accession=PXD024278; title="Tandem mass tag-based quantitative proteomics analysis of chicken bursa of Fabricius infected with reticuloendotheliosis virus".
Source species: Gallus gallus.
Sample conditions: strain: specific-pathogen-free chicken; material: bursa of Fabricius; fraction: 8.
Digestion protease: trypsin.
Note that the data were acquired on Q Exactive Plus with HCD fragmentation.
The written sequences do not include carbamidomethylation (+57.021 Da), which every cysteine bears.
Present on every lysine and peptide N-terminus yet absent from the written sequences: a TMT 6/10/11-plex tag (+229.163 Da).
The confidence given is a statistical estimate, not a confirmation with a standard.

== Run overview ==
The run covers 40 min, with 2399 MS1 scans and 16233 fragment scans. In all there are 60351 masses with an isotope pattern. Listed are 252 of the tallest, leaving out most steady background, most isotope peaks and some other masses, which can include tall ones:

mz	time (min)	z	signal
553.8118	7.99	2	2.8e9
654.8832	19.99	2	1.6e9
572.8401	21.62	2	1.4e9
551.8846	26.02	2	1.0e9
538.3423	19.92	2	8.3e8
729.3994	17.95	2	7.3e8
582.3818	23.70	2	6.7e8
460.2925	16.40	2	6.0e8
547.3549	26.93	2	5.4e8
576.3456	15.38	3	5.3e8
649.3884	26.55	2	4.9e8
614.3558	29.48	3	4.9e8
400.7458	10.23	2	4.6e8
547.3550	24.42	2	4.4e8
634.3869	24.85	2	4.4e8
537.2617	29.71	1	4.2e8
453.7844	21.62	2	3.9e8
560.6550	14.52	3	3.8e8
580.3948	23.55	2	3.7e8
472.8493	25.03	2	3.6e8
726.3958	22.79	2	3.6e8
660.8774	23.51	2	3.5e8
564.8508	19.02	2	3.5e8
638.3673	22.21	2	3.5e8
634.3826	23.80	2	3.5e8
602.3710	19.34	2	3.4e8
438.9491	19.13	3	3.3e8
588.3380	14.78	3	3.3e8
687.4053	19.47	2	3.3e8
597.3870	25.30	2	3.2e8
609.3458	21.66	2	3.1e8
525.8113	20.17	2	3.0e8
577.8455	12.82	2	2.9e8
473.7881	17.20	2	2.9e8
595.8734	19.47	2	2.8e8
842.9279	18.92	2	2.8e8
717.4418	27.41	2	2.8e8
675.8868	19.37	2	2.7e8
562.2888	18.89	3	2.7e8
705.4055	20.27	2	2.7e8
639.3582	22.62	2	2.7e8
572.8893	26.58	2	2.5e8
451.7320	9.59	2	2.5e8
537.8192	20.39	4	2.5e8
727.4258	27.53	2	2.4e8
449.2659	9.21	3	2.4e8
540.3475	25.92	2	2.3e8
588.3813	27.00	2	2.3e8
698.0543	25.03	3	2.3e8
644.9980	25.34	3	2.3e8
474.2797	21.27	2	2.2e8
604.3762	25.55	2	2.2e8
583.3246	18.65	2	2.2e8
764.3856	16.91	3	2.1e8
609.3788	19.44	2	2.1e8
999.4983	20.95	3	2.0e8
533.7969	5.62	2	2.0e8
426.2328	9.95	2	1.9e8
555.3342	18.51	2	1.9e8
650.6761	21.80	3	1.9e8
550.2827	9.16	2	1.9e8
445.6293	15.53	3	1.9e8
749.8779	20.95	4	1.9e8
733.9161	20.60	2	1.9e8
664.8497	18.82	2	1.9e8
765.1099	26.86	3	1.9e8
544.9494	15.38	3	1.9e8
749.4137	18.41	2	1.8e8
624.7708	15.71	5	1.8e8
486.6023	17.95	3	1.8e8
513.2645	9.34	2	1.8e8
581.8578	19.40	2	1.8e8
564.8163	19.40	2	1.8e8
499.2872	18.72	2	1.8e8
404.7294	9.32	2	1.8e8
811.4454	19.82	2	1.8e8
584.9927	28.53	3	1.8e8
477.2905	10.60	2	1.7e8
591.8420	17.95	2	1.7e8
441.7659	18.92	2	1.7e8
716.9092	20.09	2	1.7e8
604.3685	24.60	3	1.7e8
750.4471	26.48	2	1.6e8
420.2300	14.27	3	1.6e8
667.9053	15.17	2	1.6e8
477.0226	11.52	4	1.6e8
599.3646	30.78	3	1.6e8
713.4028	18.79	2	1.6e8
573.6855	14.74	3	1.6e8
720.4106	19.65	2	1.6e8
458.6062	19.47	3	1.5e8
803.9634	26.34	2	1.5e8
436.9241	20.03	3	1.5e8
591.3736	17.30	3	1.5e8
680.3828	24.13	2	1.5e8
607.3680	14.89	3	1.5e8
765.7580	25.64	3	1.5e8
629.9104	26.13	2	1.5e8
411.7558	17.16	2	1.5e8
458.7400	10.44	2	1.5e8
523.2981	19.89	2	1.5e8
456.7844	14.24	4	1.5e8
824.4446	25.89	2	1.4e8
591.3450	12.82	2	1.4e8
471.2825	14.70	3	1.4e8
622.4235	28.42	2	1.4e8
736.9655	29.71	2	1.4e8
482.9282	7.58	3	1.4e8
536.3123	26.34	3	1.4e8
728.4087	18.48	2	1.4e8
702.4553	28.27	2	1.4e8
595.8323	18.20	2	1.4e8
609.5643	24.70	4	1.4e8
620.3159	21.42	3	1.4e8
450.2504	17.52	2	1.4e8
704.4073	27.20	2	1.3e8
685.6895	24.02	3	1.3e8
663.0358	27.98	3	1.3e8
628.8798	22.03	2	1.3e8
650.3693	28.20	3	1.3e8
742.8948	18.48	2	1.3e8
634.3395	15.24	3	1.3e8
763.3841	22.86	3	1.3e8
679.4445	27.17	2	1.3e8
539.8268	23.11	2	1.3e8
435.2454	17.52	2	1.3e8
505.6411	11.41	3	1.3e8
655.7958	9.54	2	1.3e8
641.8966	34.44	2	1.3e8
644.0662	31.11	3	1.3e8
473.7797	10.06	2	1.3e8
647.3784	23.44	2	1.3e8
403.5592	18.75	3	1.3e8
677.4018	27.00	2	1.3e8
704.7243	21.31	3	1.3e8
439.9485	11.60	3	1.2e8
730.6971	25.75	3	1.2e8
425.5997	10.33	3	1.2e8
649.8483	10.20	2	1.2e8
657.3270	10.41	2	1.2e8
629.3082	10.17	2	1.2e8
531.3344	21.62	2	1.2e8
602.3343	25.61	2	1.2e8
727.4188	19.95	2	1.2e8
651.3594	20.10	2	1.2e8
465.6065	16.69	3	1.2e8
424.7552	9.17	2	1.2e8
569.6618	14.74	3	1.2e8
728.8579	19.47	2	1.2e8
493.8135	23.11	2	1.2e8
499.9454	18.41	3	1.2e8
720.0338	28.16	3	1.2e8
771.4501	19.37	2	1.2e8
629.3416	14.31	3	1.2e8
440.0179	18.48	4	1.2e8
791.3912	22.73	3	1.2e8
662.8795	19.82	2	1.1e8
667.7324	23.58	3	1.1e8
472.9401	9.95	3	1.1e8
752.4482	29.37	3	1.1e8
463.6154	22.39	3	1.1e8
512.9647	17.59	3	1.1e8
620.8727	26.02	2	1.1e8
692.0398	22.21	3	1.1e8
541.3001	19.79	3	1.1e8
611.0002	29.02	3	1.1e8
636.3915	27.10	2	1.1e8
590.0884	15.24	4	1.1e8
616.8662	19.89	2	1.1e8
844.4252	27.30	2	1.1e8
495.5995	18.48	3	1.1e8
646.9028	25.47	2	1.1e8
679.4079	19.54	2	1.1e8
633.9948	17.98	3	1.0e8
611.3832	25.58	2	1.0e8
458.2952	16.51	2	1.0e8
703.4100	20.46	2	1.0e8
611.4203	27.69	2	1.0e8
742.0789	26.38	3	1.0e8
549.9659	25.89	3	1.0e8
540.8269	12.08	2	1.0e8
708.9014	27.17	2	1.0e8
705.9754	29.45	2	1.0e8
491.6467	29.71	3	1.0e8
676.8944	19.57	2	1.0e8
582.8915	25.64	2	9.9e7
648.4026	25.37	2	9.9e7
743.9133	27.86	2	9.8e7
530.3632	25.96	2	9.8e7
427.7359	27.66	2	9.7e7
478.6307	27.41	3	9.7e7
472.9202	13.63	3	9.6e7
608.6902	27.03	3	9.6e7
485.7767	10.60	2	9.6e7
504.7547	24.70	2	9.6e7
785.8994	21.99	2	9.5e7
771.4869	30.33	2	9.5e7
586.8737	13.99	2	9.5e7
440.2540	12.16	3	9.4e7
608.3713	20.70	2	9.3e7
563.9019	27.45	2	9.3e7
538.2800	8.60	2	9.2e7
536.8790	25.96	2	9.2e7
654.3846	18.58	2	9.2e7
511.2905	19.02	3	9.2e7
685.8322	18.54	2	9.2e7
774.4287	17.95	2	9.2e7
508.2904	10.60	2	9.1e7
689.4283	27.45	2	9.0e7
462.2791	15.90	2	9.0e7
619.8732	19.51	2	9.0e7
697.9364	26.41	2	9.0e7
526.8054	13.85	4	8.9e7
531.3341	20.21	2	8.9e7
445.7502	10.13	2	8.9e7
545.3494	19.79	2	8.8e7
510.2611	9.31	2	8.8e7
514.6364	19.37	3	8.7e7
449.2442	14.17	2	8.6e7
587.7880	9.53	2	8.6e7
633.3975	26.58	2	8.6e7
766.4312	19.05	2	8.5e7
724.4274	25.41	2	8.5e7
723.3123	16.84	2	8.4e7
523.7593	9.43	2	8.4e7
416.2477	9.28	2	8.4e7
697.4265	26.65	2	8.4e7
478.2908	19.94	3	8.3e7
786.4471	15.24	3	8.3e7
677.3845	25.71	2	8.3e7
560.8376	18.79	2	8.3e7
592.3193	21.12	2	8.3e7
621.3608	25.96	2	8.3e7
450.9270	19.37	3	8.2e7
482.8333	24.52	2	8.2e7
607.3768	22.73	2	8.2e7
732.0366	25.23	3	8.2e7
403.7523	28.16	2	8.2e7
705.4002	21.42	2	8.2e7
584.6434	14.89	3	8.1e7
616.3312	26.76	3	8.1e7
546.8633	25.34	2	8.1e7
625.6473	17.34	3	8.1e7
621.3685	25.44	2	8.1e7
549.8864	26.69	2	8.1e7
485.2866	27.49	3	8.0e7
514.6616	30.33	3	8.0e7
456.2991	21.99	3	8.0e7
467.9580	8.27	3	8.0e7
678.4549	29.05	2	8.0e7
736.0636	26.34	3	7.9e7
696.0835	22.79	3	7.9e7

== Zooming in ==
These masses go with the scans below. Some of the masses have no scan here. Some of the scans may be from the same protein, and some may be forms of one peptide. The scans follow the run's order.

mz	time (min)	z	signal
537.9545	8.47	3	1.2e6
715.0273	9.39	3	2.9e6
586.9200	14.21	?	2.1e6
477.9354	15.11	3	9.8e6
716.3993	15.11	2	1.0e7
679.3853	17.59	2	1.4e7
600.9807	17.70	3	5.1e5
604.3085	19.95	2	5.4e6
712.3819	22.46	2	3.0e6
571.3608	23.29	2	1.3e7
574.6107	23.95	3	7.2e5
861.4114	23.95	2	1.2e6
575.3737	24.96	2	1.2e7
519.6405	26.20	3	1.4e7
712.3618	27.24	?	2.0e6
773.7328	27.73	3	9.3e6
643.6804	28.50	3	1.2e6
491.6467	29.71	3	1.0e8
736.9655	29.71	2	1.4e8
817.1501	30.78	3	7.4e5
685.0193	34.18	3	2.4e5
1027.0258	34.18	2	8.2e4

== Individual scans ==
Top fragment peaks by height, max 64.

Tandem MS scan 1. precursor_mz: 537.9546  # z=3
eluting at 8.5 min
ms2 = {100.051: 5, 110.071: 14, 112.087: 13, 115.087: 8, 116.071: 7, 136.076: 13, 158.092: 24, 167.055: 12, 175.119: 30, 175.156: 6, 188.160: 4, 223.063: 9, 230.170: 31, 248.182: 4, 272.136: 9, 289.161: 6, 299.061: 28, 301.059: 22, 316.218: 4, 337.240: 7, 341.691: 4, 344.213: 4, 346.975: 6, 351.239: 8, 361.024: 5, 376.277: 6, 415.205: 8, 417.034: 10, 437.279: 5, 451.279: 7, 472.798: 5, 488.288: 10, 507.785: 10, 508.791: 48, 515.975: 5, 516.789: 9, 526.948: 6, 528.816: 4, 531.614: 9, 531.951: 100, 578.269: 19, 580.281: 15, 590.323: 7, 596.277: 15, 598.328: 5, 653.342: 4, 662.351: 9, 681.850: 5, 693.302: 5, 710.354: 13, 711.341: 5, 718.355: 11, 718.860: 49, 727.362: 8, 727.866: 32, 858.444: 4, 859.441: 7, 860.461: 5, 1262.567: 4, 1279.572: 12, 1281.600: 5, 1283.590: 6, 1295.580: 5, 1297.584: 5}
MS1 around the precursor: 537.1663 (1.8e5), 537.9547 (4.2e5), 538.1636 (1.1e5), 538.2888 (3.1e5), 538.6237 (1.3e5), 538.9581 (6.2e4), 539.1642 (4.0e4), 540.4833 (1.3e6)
Proposed peptide: QFLEVWYQNR 0.25
Ions assigned: 175.119 (y(1) +R), 289.161 (y(2) +N), 580.281 (y(4) +YQ), 158.092 (y(1)-17), 272.136 (y(2)-17), 531.951 (prec-18(3+)), 112.087 (immonium R-17), 136.076 (immonium Y), 230.170 (tag ion)

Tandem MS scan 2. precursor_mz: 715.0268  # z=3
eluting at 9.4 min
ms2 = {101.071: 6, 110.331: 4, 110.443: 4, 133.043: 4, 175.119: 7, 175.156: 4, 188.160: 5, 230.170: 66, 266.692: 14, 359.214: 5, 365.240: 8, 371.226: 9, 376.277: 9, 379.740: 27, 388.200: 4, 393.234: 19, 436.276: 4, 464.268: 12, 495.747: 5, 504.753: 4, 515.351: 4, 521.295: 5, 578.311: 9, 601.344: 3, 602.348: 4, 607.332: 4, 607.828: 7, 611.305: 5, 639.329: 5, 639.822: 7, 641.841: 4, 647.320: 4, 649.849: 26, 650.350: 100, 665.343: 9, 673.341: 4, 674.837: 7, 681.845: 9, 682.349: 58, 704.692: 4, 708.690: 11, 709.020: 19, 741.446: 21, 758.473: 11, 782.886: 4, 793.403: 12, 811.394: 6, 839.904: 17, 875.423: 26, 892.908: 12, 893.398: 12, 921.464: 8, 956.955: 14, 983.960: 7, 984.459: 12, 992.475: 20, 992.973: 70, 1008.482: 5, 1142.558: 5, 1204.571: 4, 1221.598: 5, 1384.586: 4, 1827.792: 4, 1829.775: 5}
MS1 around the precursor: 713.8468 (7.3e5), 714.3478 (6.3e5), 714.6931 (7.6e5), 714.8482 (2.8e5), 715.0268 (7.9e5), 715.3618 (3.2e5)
Proposed peptide: YAGGSQQSCSEPERK via the M+1 peak 0.99
Ions assigned: 376.277 (y(1) +K), 266.692 (y(2)(2+) +R), 758.473 (y(4) +PE), 379.740 (y(4)(2+)), 1221.598 (y(8)), 611.305 (y(8)(2+)), 782.886 (y(11)(2+) +SQQ), 811.394 (y(12)(2+) +G), 839.904 (y(13)(2+) +G), 875.423 (y(14)(2+) +A), 393.234 (b(1) +Y), 464.268 (b(2) +A), 521.295 (b(3) +G), 578.311 (b(4) +G), 665.343 (b(5) +S), 793.403 (b(6) +Q), 921.464 (b(7) +Q), 1008.482 (b(8) +S), 1384.586 (b(11) +CSE), 515.351 (y(2)-17), 741.446 (y(4)-17), 371.226 (y(4)-17(2+)), 1204.571 (y(8)-17), 365.240 (a(1)), 436.276 (a(2)), 708.690 (prec-18(3+)), 709.020 (prec-17(3+)), 101.071 (immonium Q), 133.043 (immonium C(cam)), 230.170 (tag ion)

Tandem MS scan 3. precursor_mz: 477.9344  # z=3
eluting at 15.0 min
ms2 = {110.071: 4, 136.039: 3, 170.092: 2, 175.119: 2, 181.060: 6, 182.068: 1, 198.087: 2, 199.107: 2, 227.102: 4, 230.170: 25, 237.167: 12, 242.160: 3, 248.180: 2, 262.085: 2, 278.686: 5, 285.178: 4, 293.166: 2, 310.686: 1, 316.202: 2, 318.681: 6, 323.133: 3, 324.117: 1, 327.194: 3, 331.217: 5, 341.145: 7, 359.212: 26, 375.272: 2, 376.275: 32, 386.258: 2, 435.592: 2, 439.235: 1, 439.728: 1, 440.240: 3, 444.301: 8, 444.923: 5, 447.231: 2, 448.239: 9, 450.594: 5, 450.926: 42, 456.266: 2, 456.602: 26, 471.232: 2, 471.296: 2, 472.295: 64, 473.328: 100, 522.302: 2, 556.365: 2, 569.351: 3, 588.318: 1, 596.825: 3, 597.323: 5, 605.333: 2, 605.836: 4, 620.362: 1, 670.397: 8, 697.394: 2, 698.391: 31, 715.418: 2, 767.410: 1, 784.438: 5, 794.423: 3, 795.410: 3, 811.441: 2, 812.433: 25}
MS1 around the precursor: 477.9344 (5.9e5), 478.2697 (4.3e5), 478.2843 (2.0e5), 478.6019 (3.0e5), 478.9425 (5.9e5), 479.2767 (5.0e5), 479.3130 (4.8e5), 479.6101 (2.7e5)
Proposed peptide: ELPENM[Oxidation]PK 0.99
Ions assigned: 376.275 (y(1) +K), 473.328 (y(2) +P), 237.167 (y(2)(2+)), 620.362 (y(3) +M[Oxidation]), 310.686 (y(3)(2+)), 359.212 (b(1) +E), 472.295 (b(2) +L), 569.351 (b(3) +P), 698.391 (b(4) +E), 812.433 (b(5) +N), 556.365 (y(3)-64), 278.686 (y(3)-64(2+)), 794.423 (b(5)-18), 795.410 (b(5)-17), 331.217 (a(1)), 444.301 (a(2)), 670.397 (a(4)), 784.438 (a(5)), 456.602 (prec-64(3+)), 199.107 (internal PE-28), 227.102 (internal PE), 262.085 (internal NM[Oxidation]), 323.133 (internal PEN-18), 341.145 (internal PEN), 230.170 (tag ion)

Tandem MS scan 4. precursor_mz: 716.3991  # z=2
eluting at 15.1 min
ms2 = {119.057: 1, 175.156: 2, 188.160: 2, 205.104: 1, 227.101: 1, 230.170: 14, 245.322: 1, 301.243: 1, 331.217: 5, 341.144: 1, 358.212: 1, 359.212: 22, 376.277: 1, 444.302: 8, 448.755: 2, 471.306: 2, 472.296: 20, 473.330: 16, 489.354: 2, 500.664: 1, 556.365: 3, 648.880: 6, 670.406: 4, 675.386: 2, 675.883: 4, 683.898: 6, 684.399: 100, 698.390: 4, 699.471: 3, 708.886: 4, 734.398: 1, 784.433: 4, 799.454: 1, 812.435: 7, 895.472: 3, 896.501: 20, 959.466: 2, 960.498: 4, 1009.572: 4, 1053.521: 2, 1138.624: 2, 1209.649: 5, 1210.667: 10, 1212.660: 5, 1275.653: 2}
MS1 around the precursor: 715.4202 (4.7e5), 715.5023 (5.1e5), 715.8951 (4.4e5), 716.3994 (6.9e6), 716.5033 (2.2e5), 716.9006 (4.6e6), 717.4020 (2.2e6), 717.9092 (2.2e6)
The same neutral mass as scan 3, at another charge and at about the same time. Recurring here: scan 3's b(1), b(2), b(4), b(5), y(1) and y(2).
Proposed peptide: ELPENM[Oxidation]PK 0.99
Ions assigned: 376.277 (y(1) +K), 473.330 (y(2) +P), 734.398 (y(4) +NM[Oxidation]), 960.498 (y(6) +PE), 359.212 (b(1) +E), 472.296 (b(2) +L), 698.390 (b(4) +PE), 812.435 (b(5) +N), 959.466 (b(6) +M[Oxidation]), 556.365 (y(3)-64), 670.406 (y(4)-64), 799.454 (y(5)-64), 896.501 (y(6)-64), 895.472 (b(6)-64), 331.217 (a(1)), 444.302 (a(2)), 784.433 (a(5)), 684.399 (prec-64(2+)), 341.144 (internal PEN), 230.170 (tag ion)

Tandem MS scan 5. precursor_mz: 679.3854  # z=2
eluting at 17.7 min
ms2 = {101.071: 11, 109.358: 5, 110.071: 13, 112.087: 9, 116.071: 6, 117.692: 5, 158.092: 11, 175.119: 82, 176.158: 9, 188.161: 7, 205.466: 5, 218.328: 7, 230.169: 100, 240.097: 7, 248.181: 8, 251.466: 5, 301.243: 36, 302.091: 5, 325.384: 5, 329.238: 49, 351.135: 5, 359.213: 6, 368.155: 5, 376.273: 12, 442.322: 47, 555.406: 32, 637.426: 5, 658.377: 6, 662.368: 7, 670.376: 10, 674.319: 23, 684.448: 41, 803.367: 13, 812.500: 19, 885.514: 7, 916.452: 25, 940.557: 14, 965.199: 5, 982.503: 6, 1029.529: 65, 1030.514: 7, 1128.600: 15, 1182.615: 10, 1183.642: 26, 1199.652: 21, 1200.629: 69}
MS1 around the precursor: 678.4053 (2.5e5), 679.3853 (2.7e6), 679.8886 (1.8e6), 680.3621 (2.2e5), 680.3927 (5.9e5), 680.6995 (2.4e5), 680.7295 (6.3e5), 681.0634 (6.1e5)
Proposed peptide: VLLEQQQDR 0.99
Ions assigned: 175.119 (y(1) +R), 674.319 (y(5)), 803.367 (y(6) +E), 916.452 (y(7) +L), 1029.529 (y(8) +L), 329.238 (b(1) +V), 442.322 (b(2) +L), 555.406 (b(3) +L), 684.448 (b(4) +E), 812.500 (b(5) +Q), 940.557 (b(6) +Q), 1183.642 (b(8) +QD), 158.092 (y(1)-17), 301.243 (a(1)), 670.376 (prec-18(2+)), 101.071 (immonium Q), 112.087 (immonium R-17), 230.169 (tag ion)

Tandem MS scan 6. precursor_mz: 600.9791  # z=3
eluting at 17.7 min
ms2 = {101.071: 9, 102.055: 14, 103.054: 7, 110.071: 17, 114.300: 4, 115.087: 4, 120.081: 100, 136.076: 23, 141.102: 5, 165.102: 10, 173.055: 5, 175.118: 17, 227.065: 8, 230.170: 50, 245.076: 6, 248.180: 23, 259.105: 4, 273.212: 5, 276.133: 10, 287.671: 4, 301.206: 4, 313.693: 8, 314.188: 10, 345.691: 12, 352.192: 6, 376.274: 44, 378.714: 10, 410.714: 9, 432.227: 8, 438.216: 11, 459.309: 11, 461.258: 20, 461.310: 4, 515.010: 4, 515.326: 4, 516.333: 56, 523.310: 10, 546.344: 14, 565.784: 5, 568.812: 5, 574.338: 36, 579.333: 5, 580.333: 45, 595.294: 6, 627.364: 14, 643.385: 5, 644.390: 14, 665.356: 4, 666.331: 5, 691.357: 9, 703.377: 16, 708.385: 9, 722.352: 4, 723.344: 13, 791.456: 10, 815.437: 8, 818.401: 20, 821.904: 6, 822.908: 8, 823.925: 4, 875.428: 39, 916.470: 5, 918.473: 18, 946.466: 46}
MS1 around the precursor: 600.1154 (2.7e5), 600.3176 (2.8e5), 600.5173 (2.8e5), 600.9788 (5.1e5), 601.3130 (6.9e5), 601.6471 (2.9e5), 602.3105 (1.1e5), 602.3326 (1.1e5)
Proposed peptide: SSGIEN[Deamidated]GAFQGM[Oxidation]K 0.99
Ions assigned: 376.274 (y(1) +K), 523.310 (y(2) +M[Oxidation]), 580.333 (y(3) +G), 708.385 (y(4) +Q), 461.258 (b(3) +SSG), 574.338 (b(4) +I), 703.377 (b(5) +E), 818.401 (b(6) +N[Deamidated]), 875.428 (b(7) +G), 946.466 (b(8) +A), 459.309 (y(2)-64), 516.333 (y(3)-64), 644.390 (y(4)-64), 691.357 (y(4)-17), 791.456 (y(5)-64), 546.344 (a(4)), 918.473 (a(8)), 595.294 (prec-17(3+)), 173.055 (internal N[Deamidated]G), 227.065 (internal EN[Deamidated]-18), 245.076 (internal EN[Deamidated]), 276.133 (internal FQ), 101.071 (immonium Q), 102.055 (immonium E), 120.081 (immonium F), 230.170 (tag ion)

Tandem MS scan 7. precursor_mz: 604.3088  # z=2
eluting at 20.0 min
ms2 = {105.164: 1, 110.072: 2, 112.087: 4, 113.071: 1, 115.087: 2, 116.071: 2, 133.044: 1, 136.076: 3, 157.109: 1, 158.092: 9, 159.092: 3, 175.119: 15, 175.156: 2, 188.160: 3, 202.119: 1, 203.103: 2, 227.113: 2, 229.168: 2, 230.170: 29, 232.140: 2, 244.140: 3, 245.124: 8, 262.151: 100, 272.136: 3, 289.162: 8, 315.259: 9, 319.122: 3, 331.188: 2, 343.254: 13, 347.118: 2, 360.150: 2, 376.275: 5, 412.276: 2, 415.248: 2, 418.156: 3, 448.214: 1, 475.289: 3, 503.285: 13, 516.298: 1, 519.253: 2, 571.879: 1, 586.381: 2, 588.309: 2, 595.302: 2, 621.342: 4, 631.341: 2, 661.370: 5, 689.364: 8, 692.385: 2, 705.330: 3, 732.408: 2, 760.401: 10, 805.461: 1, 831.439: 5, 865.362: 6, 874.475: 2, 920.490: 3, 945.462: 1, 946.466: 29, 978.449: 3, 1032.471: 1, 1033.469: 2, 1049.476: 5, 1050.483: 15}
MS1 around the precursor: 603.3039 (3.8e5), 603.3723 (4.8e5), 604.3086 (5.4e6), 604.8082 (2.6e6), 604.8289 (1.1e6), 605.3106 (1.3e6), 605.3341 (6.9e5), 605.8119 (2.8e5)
Proposed peptide: LCWAADSR 0.99
Ions assigned: 175.119 (y(1) +R), 262.151 (y(2) +S), 448.214 (y(4) +AD), 519.253 (y(5) +A), 705.330 (y(6) +W), 865.362 (y(7) +C), 343.254 (b(1) +L), 503.285 (b(2) +C), 689.364 (b(3) +W), 760.401 (b(4) +A), 831.439 (b(5) +A), 946.466 (b(6) +D), 157.109 (y(1)-18), 158.092 (y(1)-17), 244.140 (y(2)-18), 245.124 (y(2)-17), 360.150 (y(3)-17), 315.259 (a(1)), 475.289 (a(2)), 661.370 (a(3)), 732.408 (a(4)), 595.302 (prec-18(2+)), 319.122 (internal CW-28), 347.118 (internal CW), 418.156 (internal CWA), 112.087 (immonium R-17), 133.044 (immonium C(cam)), 159.092 (immonium W), 230.170 (tag ion)

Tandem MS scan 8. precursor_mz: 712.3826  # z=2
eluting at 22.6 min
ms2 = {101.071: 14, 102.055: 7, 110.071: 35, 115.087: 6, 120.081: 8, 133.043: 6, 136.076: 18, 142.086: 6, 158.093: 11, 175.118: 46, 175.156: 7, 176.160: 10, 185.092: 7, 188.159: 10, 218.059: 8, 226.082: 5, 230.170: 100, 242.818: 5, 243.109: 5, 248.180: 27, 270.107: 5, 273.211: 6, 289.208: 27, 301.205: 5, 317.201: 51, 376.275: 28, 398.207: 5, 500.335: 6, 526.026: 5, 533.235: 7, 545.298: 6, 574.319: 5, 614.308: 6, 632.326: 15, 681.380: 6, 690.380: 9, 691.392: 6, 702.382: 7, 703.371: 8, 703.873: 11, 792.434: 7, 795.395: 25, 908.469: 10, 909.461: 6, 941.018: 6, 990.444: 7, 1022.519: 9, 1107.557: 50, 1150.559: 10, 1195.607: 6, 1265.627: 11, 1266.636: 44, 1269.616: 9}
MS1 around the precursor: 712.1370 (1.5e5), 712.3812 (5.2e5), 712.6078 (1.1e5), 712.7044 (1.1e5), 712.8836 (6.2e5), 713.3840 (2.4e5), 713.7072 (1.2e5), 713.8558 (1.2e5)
Proposed peptide: SPMSYINQVR 0.99
Ions assigned: 175.118 (y(1) +R), 792.434 (y(6)), 1107.557 (y(9) +PMS), 317.201 (b(1) +S), 545.298 (b(3) +PM), 632.326 (b(4) +S), 795.395 (b(5) +Y), 908.469 (b(6) +I), 1022.519 (b(7) +N), 1150.559 (b(8) +Q), 158.093 (y(1)-17), 614.308 (b(4)-18), 289.208 (a(1)), 703.371 (prec-18(2+)), 703.873 (prec-17(2+)), 243.109 (internal NQ), 101.071 (immonium Q), 136.076 (immonium Y), 230.170 (tag ion)

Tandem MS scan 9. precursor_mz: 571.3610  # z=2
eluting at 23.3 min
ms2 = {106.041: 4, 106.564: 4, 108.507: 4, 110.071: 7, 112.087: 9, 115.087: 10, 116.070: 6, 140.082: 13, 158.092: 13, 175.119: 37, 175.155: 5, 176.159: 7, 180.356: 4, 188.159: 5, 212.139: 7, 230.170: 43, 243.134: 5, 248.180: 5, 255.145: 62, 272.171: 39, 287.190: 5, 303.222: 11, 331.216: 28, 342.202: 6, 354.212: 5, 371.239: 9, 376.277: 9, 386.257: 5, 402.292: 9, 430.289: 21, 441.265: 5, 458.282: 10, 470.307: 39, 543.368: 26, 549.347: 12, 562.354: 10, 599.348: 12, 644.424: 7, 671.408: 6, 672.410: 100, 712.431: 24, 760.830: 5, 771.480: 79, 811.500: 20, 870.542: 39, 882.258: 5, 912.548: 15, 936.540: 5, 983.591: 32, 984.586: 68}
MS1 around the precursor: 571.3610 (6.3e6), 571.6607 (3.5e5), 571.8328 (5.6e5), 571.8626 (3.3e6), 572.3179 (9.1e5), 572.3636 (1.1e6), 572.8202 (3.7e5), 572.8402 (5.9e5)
Proposed peptide: TVLEVVPR 0.99
Ions assigned: 175.119 (y(1) +R), 272.171 (y(2) +P), 371.239 (y(3) +V), 470.307 (y(4) +V), 599.348 (y(5) +E), 712.431 (y(6) +L), 811.500 (y(7) +V), 331.216 (b(1) +T), 430.289 (b(2) +V), 543.368 (b(3) +L), 672.410 (b(4) +E), 771.480 (b(5) +V), 870.542 (b(6) +V), 158.092 (y(1)-17), 255.145 (y(2)-17), 354.212 (y(3)-17), 303.222 (a(1)), 402.292 (a(2)), 562.354 (prec-18(2+)), 243.134 (internal LE), 342.202 (internal VLE), 441.265 (internal VLEV), 112.087 (immonium R-17), 230.170 (tag ion)

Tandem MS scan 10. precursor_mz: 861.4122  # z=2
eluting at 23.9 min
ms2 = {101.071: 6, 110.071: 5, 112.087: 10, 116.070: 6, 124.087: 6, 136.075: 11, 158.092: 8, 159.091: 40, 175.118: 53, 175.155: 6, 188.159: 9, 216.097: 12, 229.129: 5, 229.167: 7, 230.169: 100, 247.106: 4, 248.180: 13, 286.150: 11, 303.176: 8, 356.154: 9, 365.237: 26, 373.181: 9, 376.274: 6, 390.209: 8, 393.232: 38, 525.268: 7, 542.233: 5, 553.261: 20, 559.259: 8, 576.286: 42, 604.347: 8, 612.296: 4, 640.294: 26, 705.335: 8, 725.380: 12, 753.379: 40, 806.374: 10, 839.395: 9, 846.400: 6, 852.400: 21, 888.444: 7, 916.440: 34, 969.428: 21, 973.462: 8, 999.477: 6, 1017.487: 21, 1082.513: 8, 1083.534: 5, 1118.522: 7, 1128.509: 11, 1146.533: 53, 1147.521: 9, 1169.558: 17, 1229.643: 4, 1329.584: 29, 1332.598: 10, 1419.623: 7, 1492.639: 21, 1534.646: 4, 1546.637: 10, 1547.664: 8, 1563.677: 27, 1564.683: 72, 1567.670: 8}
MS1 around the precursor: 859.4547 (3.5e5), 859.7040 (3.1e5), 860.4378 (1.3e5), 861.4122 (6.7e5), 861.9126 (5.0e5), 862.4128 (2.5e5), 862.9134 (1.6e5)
Proposed peptide: YCSLYTEWSQR 0.99
Ions assigned: 175.118 (y(1) +R), 303.176 (y(2) +Q), 390.209 (y(3) +S), 576.286 (y(4) +W), 705.335 (y(5) +E), 806.374 (y(6) +T), 1082.513 (y(8) +LY), 1169.558 (y(9) +S), 1329.584 (y(10) +C), 393.232 (b(1) +Y), 553.261 (b(2) +C), 640.294 (b(3) +S), 753.379 (b(4) +L), 916.440 (b(5) +Y), 1017.487 (b(6) +T), 1146.533 (b(7) +E), 1332.598 (b(8) +W), 158.092 (y(1)-17), 286.150 (y(2)-17), 373.181 (y(3)-17), 559.259 (y(4)-17), 999.477 (b(6)-18), 1128.509 (b(7)-18), 365.237 (a(1)), 525.268 (a(2)), 612.296 (a(3)), 725.380 (a(4)), 888.444 (a(5)), 852.400 (prec-18(2+)), 216.097 (internal SQ), 101.071 (immonium Q), 112.087 (immonium R-17), 136.075 (immonium Y), 159.091 (immonium W), 230.169 (tag ion)

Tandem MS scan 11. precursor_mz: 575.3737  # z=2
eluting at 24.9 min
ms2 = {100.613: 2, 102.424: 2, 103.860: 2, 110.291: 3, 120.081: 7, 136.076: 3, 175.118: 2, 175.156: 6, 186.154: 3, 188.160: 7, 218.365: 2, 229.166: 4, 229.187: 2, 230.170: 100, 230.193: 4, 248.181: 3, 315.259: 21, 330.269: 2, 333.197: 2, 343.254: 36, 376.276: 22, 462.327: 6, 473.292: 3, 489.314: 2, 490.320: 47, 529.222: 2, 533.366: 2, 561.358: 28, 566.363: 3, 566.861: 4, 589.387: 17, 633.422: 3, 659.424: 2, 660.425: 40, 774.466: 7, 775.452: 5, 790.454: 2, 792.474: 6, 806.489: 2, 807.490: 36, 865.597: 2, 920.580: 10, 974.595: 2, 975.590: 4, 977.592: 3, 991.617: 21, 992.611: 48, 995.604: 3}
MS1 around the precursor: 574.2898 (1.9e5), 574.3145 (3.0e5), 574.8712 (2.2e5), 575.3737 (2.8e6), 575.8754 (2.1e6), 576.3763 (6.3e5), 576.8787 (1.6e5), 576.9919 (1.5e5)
Proposed peptide: IFVAGGK 0.90
Ions assigned: 376.276 (y(1) +K), 561.358 (y(4) +AGG), 807.490 (y(6) +FV), 343.254 (b(1) +I), 490.320 (b(2) +F), 589.387 (b(3) +V), 660.425 (b(4) +A), 774.466 (b(6) +GG), 473.292 (y(3)-17), 790.454 (y(6)-17), 315.259 (a(1)), 462.327 (a(2)), 566.363 (prec-18(2+)), 566.861 (prec-17(2+)), 120.081 (immonium F), 230.170 (tag ion)

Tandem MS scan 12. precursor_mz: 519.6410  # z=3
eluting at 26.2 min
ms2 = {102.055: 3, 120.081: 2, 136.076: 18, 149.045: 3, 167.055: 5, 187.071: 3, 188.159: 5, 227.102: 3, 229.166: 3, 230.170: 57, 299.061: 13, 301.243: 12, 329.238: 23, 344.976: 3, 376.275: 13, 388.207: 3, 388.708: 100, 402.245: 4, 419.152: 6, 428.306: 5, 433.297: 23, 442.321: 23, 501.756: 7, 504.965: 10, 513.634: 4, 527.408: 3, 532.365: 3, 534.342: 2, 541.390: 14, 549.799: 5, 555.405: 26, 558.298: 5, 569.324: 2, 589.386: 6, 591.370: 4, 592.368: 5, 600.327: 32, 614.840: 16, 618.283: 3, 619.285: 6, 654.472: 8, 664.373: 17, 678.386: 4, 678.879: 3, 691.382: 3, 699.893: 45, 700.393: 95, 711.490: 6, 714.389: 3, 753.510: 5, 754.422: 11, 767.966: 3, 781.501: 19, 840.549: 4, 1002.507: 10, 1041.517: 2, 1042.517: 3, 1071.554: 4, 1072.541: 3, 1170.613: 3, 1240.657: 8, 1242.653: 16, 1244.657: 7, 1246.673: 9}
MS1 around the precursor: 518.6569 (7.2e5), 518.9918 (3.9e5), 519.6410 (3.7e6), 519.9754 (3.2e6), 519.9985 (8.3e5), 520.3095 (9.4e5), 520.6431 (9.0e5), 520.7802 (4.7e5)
Proposed peptide: no peptide assigned

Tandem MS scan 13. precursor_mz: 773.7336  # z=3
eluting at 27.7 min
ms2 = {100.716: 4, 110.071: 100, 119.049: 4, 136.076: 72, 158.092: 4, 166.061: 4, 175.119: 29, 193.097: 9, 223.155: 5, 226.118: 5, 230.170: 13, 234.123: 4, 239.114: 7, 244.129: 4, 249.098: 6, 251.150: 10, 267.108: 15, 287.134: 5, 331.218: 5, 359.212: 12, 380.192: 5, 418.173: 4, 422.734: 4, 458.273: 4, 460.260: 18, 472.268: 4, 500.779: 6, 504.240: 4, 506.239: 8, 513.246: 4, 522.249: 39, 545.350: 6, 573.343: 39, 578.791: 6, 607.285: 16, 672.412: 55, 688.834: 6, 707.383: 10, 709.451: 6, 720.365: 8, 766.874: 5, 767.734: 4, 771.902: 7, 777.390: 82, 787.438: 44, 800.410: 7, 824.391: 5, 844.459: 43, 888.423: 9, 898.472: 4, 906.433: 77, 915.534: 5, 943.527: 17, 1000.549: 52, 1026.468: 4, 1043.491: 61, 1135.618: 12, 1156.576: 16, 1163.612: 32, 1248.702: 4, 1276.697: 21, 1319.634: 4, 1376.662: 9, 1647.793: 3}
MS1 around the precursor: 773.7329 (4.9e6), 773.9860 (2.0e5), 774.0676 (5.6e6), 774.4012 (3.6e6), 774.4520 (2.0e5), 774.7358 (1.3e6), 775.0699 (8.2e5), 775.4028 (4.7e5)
Proposed peptide: ETLVN[Deamidated]GVGYLHEGLTAMER 0.99
Ions assigned: 175.119 (y(1) +R), 506.239 (y(4) +AME), 607.285 (y(5) +T), 720.365 (y(6) +L), 777.390 (y(7) +G), 906.433 (y(8) +E), 1043.491 (y(9) +H), 522.249 (y(9)(2+)), 1156.576 (y(10) +L), 578.791 (y(10)(2+)), 1319.634 (y(11) +Y), 1376.662 (y(12) +G), 688.834 (y(12)(2+)), 766.874 (y(14)(2+) +GV), 824.391 (y(15)(2+) +N[Deamidated]), 359.212 (b(1) +E), 460.260 (b(2) +T), 573.343 (b(3) +L), 672.412 (b(4) +V), 787.438 (b(5) +N[Deamidated]), 844.459 (b(6) +G), 943.527 (b(7) +V), 1000.549 (b(8) +G), 1163.612 (b(9) +Y), 1276.697 (b(10) +L), 707.383 (b(11)(2+) +H), 771.902 (b(12)(2+) +E), 800.410 (b(13)(2+) +G), 158.092 (y(1)-17), 287.134 (y(2)-17), 418.173 (y(3)-17), 380.192 (y(7)-18(2+)), 888.423 (y(8)-18), 1026.468 (y(9)-17), 513.246 (y(9)-18(2+)), 898.472 (b(15)-18(2+)), 331.218 (a(1)), 545.350 (a(3)), 915.534 (a(7)), 1135.618 (a(9)), 1248.702 (a(10)), 767.734 (prec-18(3+)), 223.155 (internal LH-28), 239.114 (internal HE-28), 249.098 (internal HE-18), 251.150 (internal LH), 267.108 (internal HE), 110.071 (immonium H), 136.076 (immonium Y), 230.170 (tag ion)

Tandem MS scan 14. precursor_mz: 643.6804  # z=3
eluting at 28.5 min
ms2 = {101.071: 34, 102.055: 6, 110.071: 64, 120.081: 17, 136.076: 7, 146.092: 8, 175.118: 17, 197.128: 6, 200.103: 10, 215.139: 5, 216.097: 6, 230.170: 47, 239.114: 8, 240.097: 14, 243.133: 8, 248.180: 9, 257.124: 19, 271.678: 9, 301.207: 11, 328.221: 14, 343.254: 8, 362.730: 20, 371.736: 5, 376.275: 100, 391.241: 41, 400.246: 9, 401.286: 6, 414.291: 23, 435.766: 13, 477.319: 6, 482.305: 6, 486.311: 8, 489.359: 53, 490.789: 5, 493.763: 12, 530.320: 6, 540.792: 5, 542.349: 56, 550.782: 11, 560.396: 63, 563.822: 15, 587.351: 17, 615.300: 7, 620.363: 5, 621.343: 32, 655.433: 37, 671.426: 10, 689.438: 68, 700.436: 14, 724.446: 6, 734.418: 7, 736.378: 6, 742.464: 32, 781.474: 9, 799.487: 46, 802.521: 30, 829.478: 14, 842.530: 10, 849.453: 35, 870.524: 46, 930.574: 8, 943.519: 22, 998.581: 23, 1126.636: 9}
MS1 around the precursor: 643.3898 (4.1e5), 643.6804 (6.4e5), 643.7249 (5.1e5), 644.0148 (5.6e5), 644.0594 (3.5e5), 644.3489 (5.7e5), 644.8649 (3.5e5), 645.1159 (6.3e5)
Proposed peptide: LYDLN[Deamidated]HNEIGELIR 0.99
Ions assigned: 175.118 (y(1) +R), 401.286 (y(3) +LI), 587.351 (y(5) +GE), 700.436 (y(6) +I), 829.478 (y(7) +E), 943.519 (y(8) +N), 540.792 (y(9)(2+) +H), 343.254 (b(1) +L), 621.343 (b(3) +YD), 734.418 (b(4) +L), 849.453 (b(5) +N[Deamidated]), 493.763 (b(6)(2+) +H), 550.782 (b(7)(2+) +N), 615.300 (b(8)(2+) +E), 102.055 (immonium E), 110.071 (immonium H), 136.076 (immonium Y), 230.170 (tag ion)

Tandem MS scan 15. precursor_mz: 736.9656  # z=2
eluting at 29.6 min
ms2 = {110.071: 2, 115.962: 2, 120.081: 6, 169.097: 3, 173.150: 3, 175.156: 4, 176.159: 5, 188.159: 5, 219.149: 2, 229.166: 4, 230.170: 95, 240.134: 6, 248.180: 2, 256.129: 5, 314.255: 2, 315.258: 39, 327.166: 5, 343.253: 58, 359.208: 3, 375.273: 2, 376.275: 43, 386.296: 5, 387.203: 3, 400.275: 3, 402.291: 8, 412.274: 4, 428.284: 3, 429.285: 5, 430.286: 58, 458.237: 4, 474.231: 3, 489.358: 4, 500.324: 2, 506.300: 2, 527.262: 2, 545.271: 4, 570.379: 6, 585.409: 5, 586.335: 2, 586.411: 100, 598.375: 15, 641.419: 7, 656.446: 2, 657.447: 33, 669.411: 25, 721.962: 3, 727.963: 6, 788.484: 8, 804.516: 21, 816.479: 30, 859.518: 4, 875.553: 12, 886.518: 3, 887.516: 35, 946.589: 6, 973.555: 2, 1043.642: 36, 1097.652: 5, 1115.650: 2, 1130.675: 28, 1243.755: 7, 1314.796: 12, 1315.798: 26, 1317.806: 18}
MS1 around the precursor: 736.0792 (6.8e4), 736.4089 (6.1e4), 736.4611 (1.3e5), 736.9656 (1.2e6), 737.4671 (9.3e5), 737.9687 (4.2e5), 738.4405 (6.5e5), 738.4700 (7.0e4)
Proposed peptide: ISPAAFAPLK 0.99
Ions assigned: 376.275 (y(1) +K), 489.358 (y(2) +L), 586.411 (y(3) +P), 657.447 (y(4) +A), 804.516 (y(5) +F), 875.553 (y(6) +A), 946.589 (y(7) +A), 1043.642 (y(8) +P), 1130.675 (y(9) +S), 343.253 (b(1) +I), 430.286 (b(2) +S), 598.375 (b(4) +PA), 669.411 (b(5) +A), 816.479 (b(6) +F), 887.516 (b(7) +A), 1097.652 (b(9) +PL), 412.274 (b(2)-18), 315.258 (a(1)), 402.291 (a(2)), 570.379 (a(4)), 641.419 (a(5)), 788.484 (a(6)), 859.518 (a(7)), 727.963 (prec-18(2+)), 169.097 (internal PA), 240.134 (internal PAA), 256.129 (internal SPA), 327.166 (internal SPAA), 387.203 (internal PAAF), 458.237 (internal PAAFA), 120.081 (immonium F), 230.170 (tag ion)

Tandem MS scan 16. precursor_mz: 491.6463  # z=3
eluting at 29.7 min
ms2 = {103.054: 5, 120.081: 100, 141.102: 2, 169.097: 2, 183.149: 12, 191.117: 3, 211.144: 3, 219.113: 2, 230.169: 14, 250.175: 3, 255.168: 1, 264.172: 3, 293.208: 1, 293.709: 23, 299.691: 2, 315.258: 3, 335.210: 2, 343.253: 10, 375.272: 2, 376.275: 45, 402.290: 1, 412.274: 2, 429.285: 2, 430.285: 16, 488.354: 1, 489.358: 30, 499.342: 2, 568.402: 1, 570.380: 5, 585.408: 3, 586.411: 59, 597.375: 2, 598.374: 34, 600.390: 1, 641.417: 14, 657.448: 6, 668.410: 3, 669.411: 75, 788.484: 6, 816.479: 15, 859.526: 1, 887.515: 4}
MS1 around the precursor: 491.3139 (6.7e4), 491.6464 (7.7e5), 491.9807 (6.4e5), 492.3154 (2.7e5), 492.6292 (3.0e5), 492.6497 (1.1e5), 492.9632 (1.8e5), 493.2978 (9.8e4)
Same neutral mass as scan 15, in a different charge state and at about the same time. The peaks in common include that scan's b(4), b(5), b(6), b(7), y(1), y(2), y(3) and y(4).
Proposed peptide: ISPAAFAPLK 0.99
Ions assigned: 376.275 (y(1) +K), 489.358 (y(2) +L), 586.411 (y(3) +P), 293.709 (y(3)(2+)), 657.448 (y(4) +A), 343.253 (b(1) +I), 430.285 (b(2) +S), 598.374 (b(4) +PA), 669.411 (b(5) +A), 816.479 (b(6) +F), 887.515 (b(7) +A), 568.402 (y(3)-18), 412.274 (b(2)-18), 315.258 (a(1)), 402.290 (a(2)), 499.342 (a(3)), 570.380 (a(4)), 641.417 (a(5)), 788.484 (a(6)), 859.526 (a(7)), 141.102 (internal PA-28), 169.097 (internal PA), 183.149 (internal PL-28), 191.117 (internal AF-28), 211.144 (internal PL), 219.113 (internal AF), 120.081 (immonium F), 230.169 (tag ion)

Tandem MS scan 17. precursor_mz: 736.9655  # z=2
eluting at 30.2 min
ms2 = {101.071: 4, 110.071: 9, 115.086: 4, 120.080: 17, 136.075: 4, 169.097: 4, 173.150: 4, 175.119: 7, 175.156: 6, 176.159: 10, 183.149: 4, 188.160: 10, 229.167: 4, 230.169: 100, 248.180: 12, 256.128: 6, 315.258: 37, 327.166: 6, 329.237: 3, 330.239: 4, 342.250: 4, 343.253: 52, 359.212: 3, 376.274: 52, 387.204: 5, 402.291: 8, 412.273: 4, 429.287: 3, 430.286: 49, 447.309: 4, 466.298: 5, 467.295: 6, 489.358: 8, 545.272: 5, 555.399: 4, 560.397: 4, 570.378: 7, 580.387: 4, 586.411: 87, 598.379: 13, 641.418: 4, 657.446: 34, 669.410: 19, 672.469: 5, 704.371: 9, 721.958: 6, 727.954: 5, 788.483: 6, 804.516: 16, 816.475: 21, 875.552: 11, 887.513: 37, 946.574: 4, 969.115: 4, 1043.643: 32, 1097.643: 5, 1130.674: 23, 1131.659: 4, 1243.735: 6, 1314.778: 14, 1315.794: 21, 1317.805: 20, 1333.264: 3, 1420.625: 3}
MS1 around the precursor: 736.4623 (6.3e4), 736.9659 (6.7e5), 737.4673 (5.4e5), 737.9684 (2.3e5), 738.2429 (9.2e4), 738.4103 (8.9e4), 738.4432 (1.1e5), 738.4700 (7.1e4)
The same precursor as scan 15. Shared peaks include that scan's y(1), y(2), y(3), y(4), y(5), y(6), y(8) and y(9).
Proposed peptide: ISPAAFAPLK 0.99
Ions assigned: 376.274 (y(1) +K), 489.358 (y(2) +L), 586.411 (y(3) +P), 657.446 (y(4) +A), 804.516 (y(5) +F), 875.552 (y(6) +A), 1043.643 (y(8) +PA), 1130.674 (y(9) +S), 343.253 (b(1) +I), 430.286 (b(2) +S), 598.379 (b(4) +PA), 669.410 (b(5) +A), 816.475 (b(6) +F), 887.513 (b(7) +A), 1097.643 (b(9) +PL), 412.273 (b(2)-18), 315.258 (a(1)), 402.291 (a(2)), 570.378 (a(4)), 641.418 (a(5)), 788.483 (a(6)), 727.954 (prec-18(2+)), 169.097 (internal PA), 256.128 (internal SPA), 327.166 (internal SPAA), 387.204 (internal PAAF), 120.080 (immonium F), 230.169 (tag ion)

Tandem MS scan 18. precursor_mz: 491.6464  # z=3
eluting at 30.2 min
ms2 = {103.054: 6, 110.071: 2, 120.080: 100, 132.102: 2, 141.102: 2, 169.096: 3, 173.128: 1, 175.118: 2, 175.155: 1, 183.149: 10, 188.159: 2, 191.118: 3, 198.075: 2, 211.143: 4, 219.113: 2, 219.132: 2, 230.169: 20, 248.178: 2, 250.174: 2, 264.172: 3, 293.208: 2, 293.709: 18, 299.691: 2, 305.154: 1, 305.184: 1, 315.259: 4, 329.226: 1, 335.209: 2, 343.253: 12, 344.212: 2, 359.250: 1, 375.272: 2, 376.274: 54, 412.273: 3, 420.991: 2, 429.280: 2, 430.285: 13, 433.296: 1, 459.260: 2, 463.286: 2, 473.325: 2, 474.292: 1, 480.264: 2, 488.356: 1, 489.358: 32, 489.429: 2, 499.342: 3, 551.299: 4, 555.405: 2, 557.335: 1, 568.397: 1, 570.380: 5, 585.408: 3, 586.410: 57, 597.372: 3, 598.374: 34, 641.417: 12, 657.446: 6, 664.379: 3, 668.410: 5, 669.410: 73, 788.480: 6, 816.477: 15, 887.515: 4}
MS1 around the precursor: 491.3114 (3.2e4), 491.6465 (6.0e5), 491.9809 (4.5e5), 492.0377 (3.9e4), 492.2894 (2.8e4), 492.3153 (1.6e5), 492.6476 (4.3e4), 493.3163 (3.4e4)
Same precursor as scan 16. Recurring here: that scan's b(5), b(6), b(7), y(1), y(2), y(3), y(3)(2+) and y(4).
Proposed peptide: ISPAAFAPLK 0.99
Ions assigned: 376.274 (y(1) +K), 489.358 (y(2) +L), 586.410 (y(3) +P), 293.709 (y(3)(2+)), 657.446 (y(4) +A), 329.226 (y(4)(2+)), 343.253 (b(1) +I), 430.285 (b(2) +S), 598.374 (b(4) +PA), 669.410 (b(5) +A), 816.477 (b(6) +F), 887.515 (b(7) +A), 359.250 (y(1)-17), 568.397 (y(3)-18), 412.273 (b(2)-18), 315.259 (a(1)), 499.342 (a(3)), 570.380 (a(4)), 641.417 (a(5)), 788.480 (a(6)), 141.102 (internal PA-28), 169.096 (internal PA), 183.149 (internal PL-28), 191.118 (internal AF-28), 211.143 (internal PL), 219.113 (internal AF), 120.080 (immonium F), 230.169 (tag ion)

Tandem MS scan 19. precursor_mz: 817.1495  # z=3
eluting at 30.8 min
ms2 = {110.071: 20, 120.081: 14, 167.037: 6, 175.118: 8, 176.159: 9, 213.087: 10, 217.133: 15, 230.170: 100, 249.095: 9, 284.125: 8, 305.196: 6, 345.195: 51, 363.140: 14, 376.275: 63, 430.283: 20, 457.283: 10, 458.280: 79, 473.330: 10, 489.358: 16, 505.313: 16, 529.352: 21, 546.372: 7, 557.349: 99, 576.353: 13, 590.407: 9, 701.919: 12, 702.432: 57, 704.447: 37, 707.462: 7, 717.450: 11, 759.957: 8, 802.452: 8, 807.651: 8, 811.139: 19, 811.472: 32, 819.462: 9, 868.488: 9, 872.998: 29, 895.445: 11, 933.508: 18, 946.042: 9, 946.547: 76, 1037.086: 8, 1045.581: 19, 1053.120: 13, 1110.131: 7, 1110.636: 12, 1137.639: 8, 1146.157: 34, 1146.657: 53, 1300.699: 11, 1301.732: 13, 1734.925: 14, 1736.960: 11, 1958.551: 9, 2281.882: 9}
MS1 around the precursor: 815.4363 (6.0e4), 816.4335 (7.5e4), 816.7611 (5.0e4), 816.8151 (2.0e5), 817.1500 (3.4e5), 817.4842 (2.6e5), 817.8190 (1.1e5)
Proposed peptide: DLVPYLDKLNDNTLK via the M+1 peak 0.99
Ions assigned: 376.275 (y(1) +K), 489.358 (y(2) +L), 590.407 (y(3) +T), 704.447 (y(4) +N), 933.508 (y(6) +ND), 702.432 (y(8)(2+) +KL), 946.547 (y(12)(2+)), 345.195 (b(1) +D), 458.280 (b(2) +L), 557.349 (b(3) +V), 1045.581 (b(7)), 701.919 (b(8)(2+) +K), 872.998 (b(11)(2+) +LND), 1037.086 (b(14)(2+) +NTL), 802.452 (y(5)-17), 430.283 (a(2)), 529.352 (a(3)), 811.139 (prec-17(3+)), 230.170 (tag ion), 811.472 (prec-17(3+) 13C)

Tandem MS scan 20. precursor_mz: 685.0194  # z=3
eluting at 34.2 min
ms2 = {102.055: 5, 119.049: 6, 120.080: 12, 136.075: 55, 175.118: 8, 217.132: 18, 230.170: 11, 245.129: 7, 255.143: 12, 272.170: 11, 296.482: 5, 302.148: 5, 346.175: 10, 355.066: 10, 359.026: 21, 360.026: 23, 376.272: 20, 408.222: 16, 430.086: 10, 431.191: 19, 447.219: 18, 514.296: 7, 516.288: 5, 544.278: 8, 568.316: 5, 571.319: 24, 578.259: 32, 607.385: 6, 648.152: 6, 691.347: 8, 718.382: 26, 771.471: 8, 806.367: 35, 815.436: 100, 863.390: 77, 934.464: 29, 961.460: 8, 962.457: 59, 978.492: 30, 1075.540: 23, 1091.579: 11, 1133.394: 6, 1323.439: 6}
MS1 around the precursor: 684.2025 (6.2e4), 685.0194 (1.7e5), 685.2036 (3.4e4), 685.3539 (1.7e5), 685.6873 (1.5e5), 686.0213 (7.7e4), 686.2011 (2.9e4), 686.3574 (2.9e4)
Proposed peptide: GCMLDGVLYPFGEIPR 0.99
Ions assigned: 175.118 (y(1) +R), 272.170 (y(2) +P), 514.296 (y(4) +EI), 571.319 (y(5) +G), 718.382 (y(6) +F), 815.436 (y(7) +P), 408.222 (y(7)(2+)), 978.492 (y(8) +Y), 1091.579 (y(9) +L), 447.219 (b(2) +GC), 578.259 (b(3) +M), 691.347 (b(4) +L), 806.367 (b(5) +D), 863.390 (b(6) +G), 962.457 (b(7) +V), 1075.540 (b(8) +L), 255.143 (y(2)-17), 934.464 (a(7)), 245.129 (internal ML), 302.148 (internal PFG), 431.191 (internal PFGE), 102.055 (immonium E), 120.080 (immonium F), 136.075 (immonium Y), 230.170 (tag ion)

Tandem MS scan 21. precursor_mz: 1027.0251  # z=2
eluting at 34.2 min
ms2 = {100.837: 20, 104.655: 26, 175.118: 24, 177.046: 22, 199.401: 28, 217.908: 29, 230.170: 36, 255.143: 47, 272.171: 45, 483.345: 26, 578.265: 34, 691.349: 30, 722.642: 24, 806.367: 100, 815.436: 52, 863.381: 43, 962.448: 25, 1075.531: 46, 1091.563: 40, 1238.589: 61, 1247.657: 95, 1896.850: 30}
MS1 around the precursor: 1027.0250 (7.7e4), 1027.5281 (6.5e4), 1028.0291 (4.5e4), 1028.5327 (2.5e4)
The same neutral mass as scan 20, in a different charge state and at about the same time. Recurring here: that scan's b(5), b(6), b(7), b(8), y(1), y(2), y(7) and y(9).
Proposed peptide: GCMLDGVLYPFGEIPR 0.99
Ions assigned: 175.118 (y(1) +R), 272.171 (y(2) +P), 815.436 (y(7)), 1091.563 (y(9) +LY), 1247.657 (y(11) +GV), 578.265 (b(3) +GCM), 691.349 (b(4) +L), 806.367 (b(5) +D), 863.381 (b(6) +G), 962.448 (b(7) +V), 1075.531 (b(8) +L), 1238.589 (b(9) +Y), 255.143 (y(2)-17), 230.170 (tag ion)

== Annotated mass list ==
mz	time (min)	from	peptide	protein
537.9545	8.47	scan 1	QFLEVWYQNR (only a guess)	APEH, if the peptide is right
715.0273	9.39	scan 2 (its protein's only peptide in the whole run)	YAGGSQQSCSEPERK via the M+1 peak	RAB33A (rests on one peptide)
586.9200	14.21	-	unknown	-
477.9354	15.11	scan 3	ELPENM[Oxidation]PK	DCN
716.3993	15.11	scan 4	ELPENM[Oxidation]PK	DCN
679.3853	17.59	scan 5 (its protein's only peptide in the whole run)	VLLEQQQDR	DDI2 (rests on one peptide)
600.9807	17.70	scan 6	SSGIEN[Deamidated]GAFQGM[Oxidation]K	DCN
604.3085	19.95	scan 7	LCWAADSR	APEH
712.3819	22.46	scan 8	SPMSYINQVR	APEH
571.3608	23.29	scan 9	TVLEVVPR	APEH
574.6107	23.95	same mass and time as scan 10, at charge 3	YCSLYTEWSQR	APEH
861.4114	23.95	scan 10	YCSLYTEWSQR	APEH
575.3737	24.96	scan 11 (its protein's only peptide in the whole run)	IFVAGGK	TBC1D31 (rests on one peptide)
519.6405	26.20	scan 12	unknown	-
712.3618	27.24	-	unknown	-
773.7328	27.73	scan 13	ETLVN[Deamidated]GVGYLHEGLTAMER	SNRNP200
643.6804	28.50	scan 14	LYDLN[Deamidated]HNEIGELIR	SNRNP200
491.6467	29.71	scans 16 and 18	ISPAAFAPLK	DCN
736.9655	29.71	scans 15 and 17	ISPAAFAPLK	DCN
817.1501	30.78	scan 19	DLVPYLDKLNDNTLK via the M+1 peak	SNRNP200
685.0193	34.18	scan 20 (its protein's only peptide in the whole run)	GCMLDGVLYPFGEIPR	Beta-microseminoprotein (A0A8V0ZHU1) (rests on one peptide)
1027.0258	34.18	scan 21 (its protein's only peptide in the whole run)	GCMLDGVLYPFGEIPR	Beta-microseminoprotein (A0A8V0ZHU1) (rests on one peptide)

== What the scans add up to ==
- Scans 3, 4, 6, 15, 16, 17 and 18: 3 peptides of Decorin (DCN, P28675). These scans cover residues 118-127, 141-148 and 186-198 of its 357 residues.
- Scans 7, 8, 9 and 10: 4 peptides of Acylamino-acid-releasing enzyme (APEH, A0A8V1A3L3). These scans cover residues 42-52, 353-360, 377-384 and 665-674 of its 742 residues. Scan 1 may belong here too.
- Scans 13, 14 and 19: 3 peptides of Activating signal cointegrator 1 complex subunit 3 (SNRNP200, A0A8V0Z655). These scans cover residues 1153-1166 and 1596-1629 of its 2109 residues.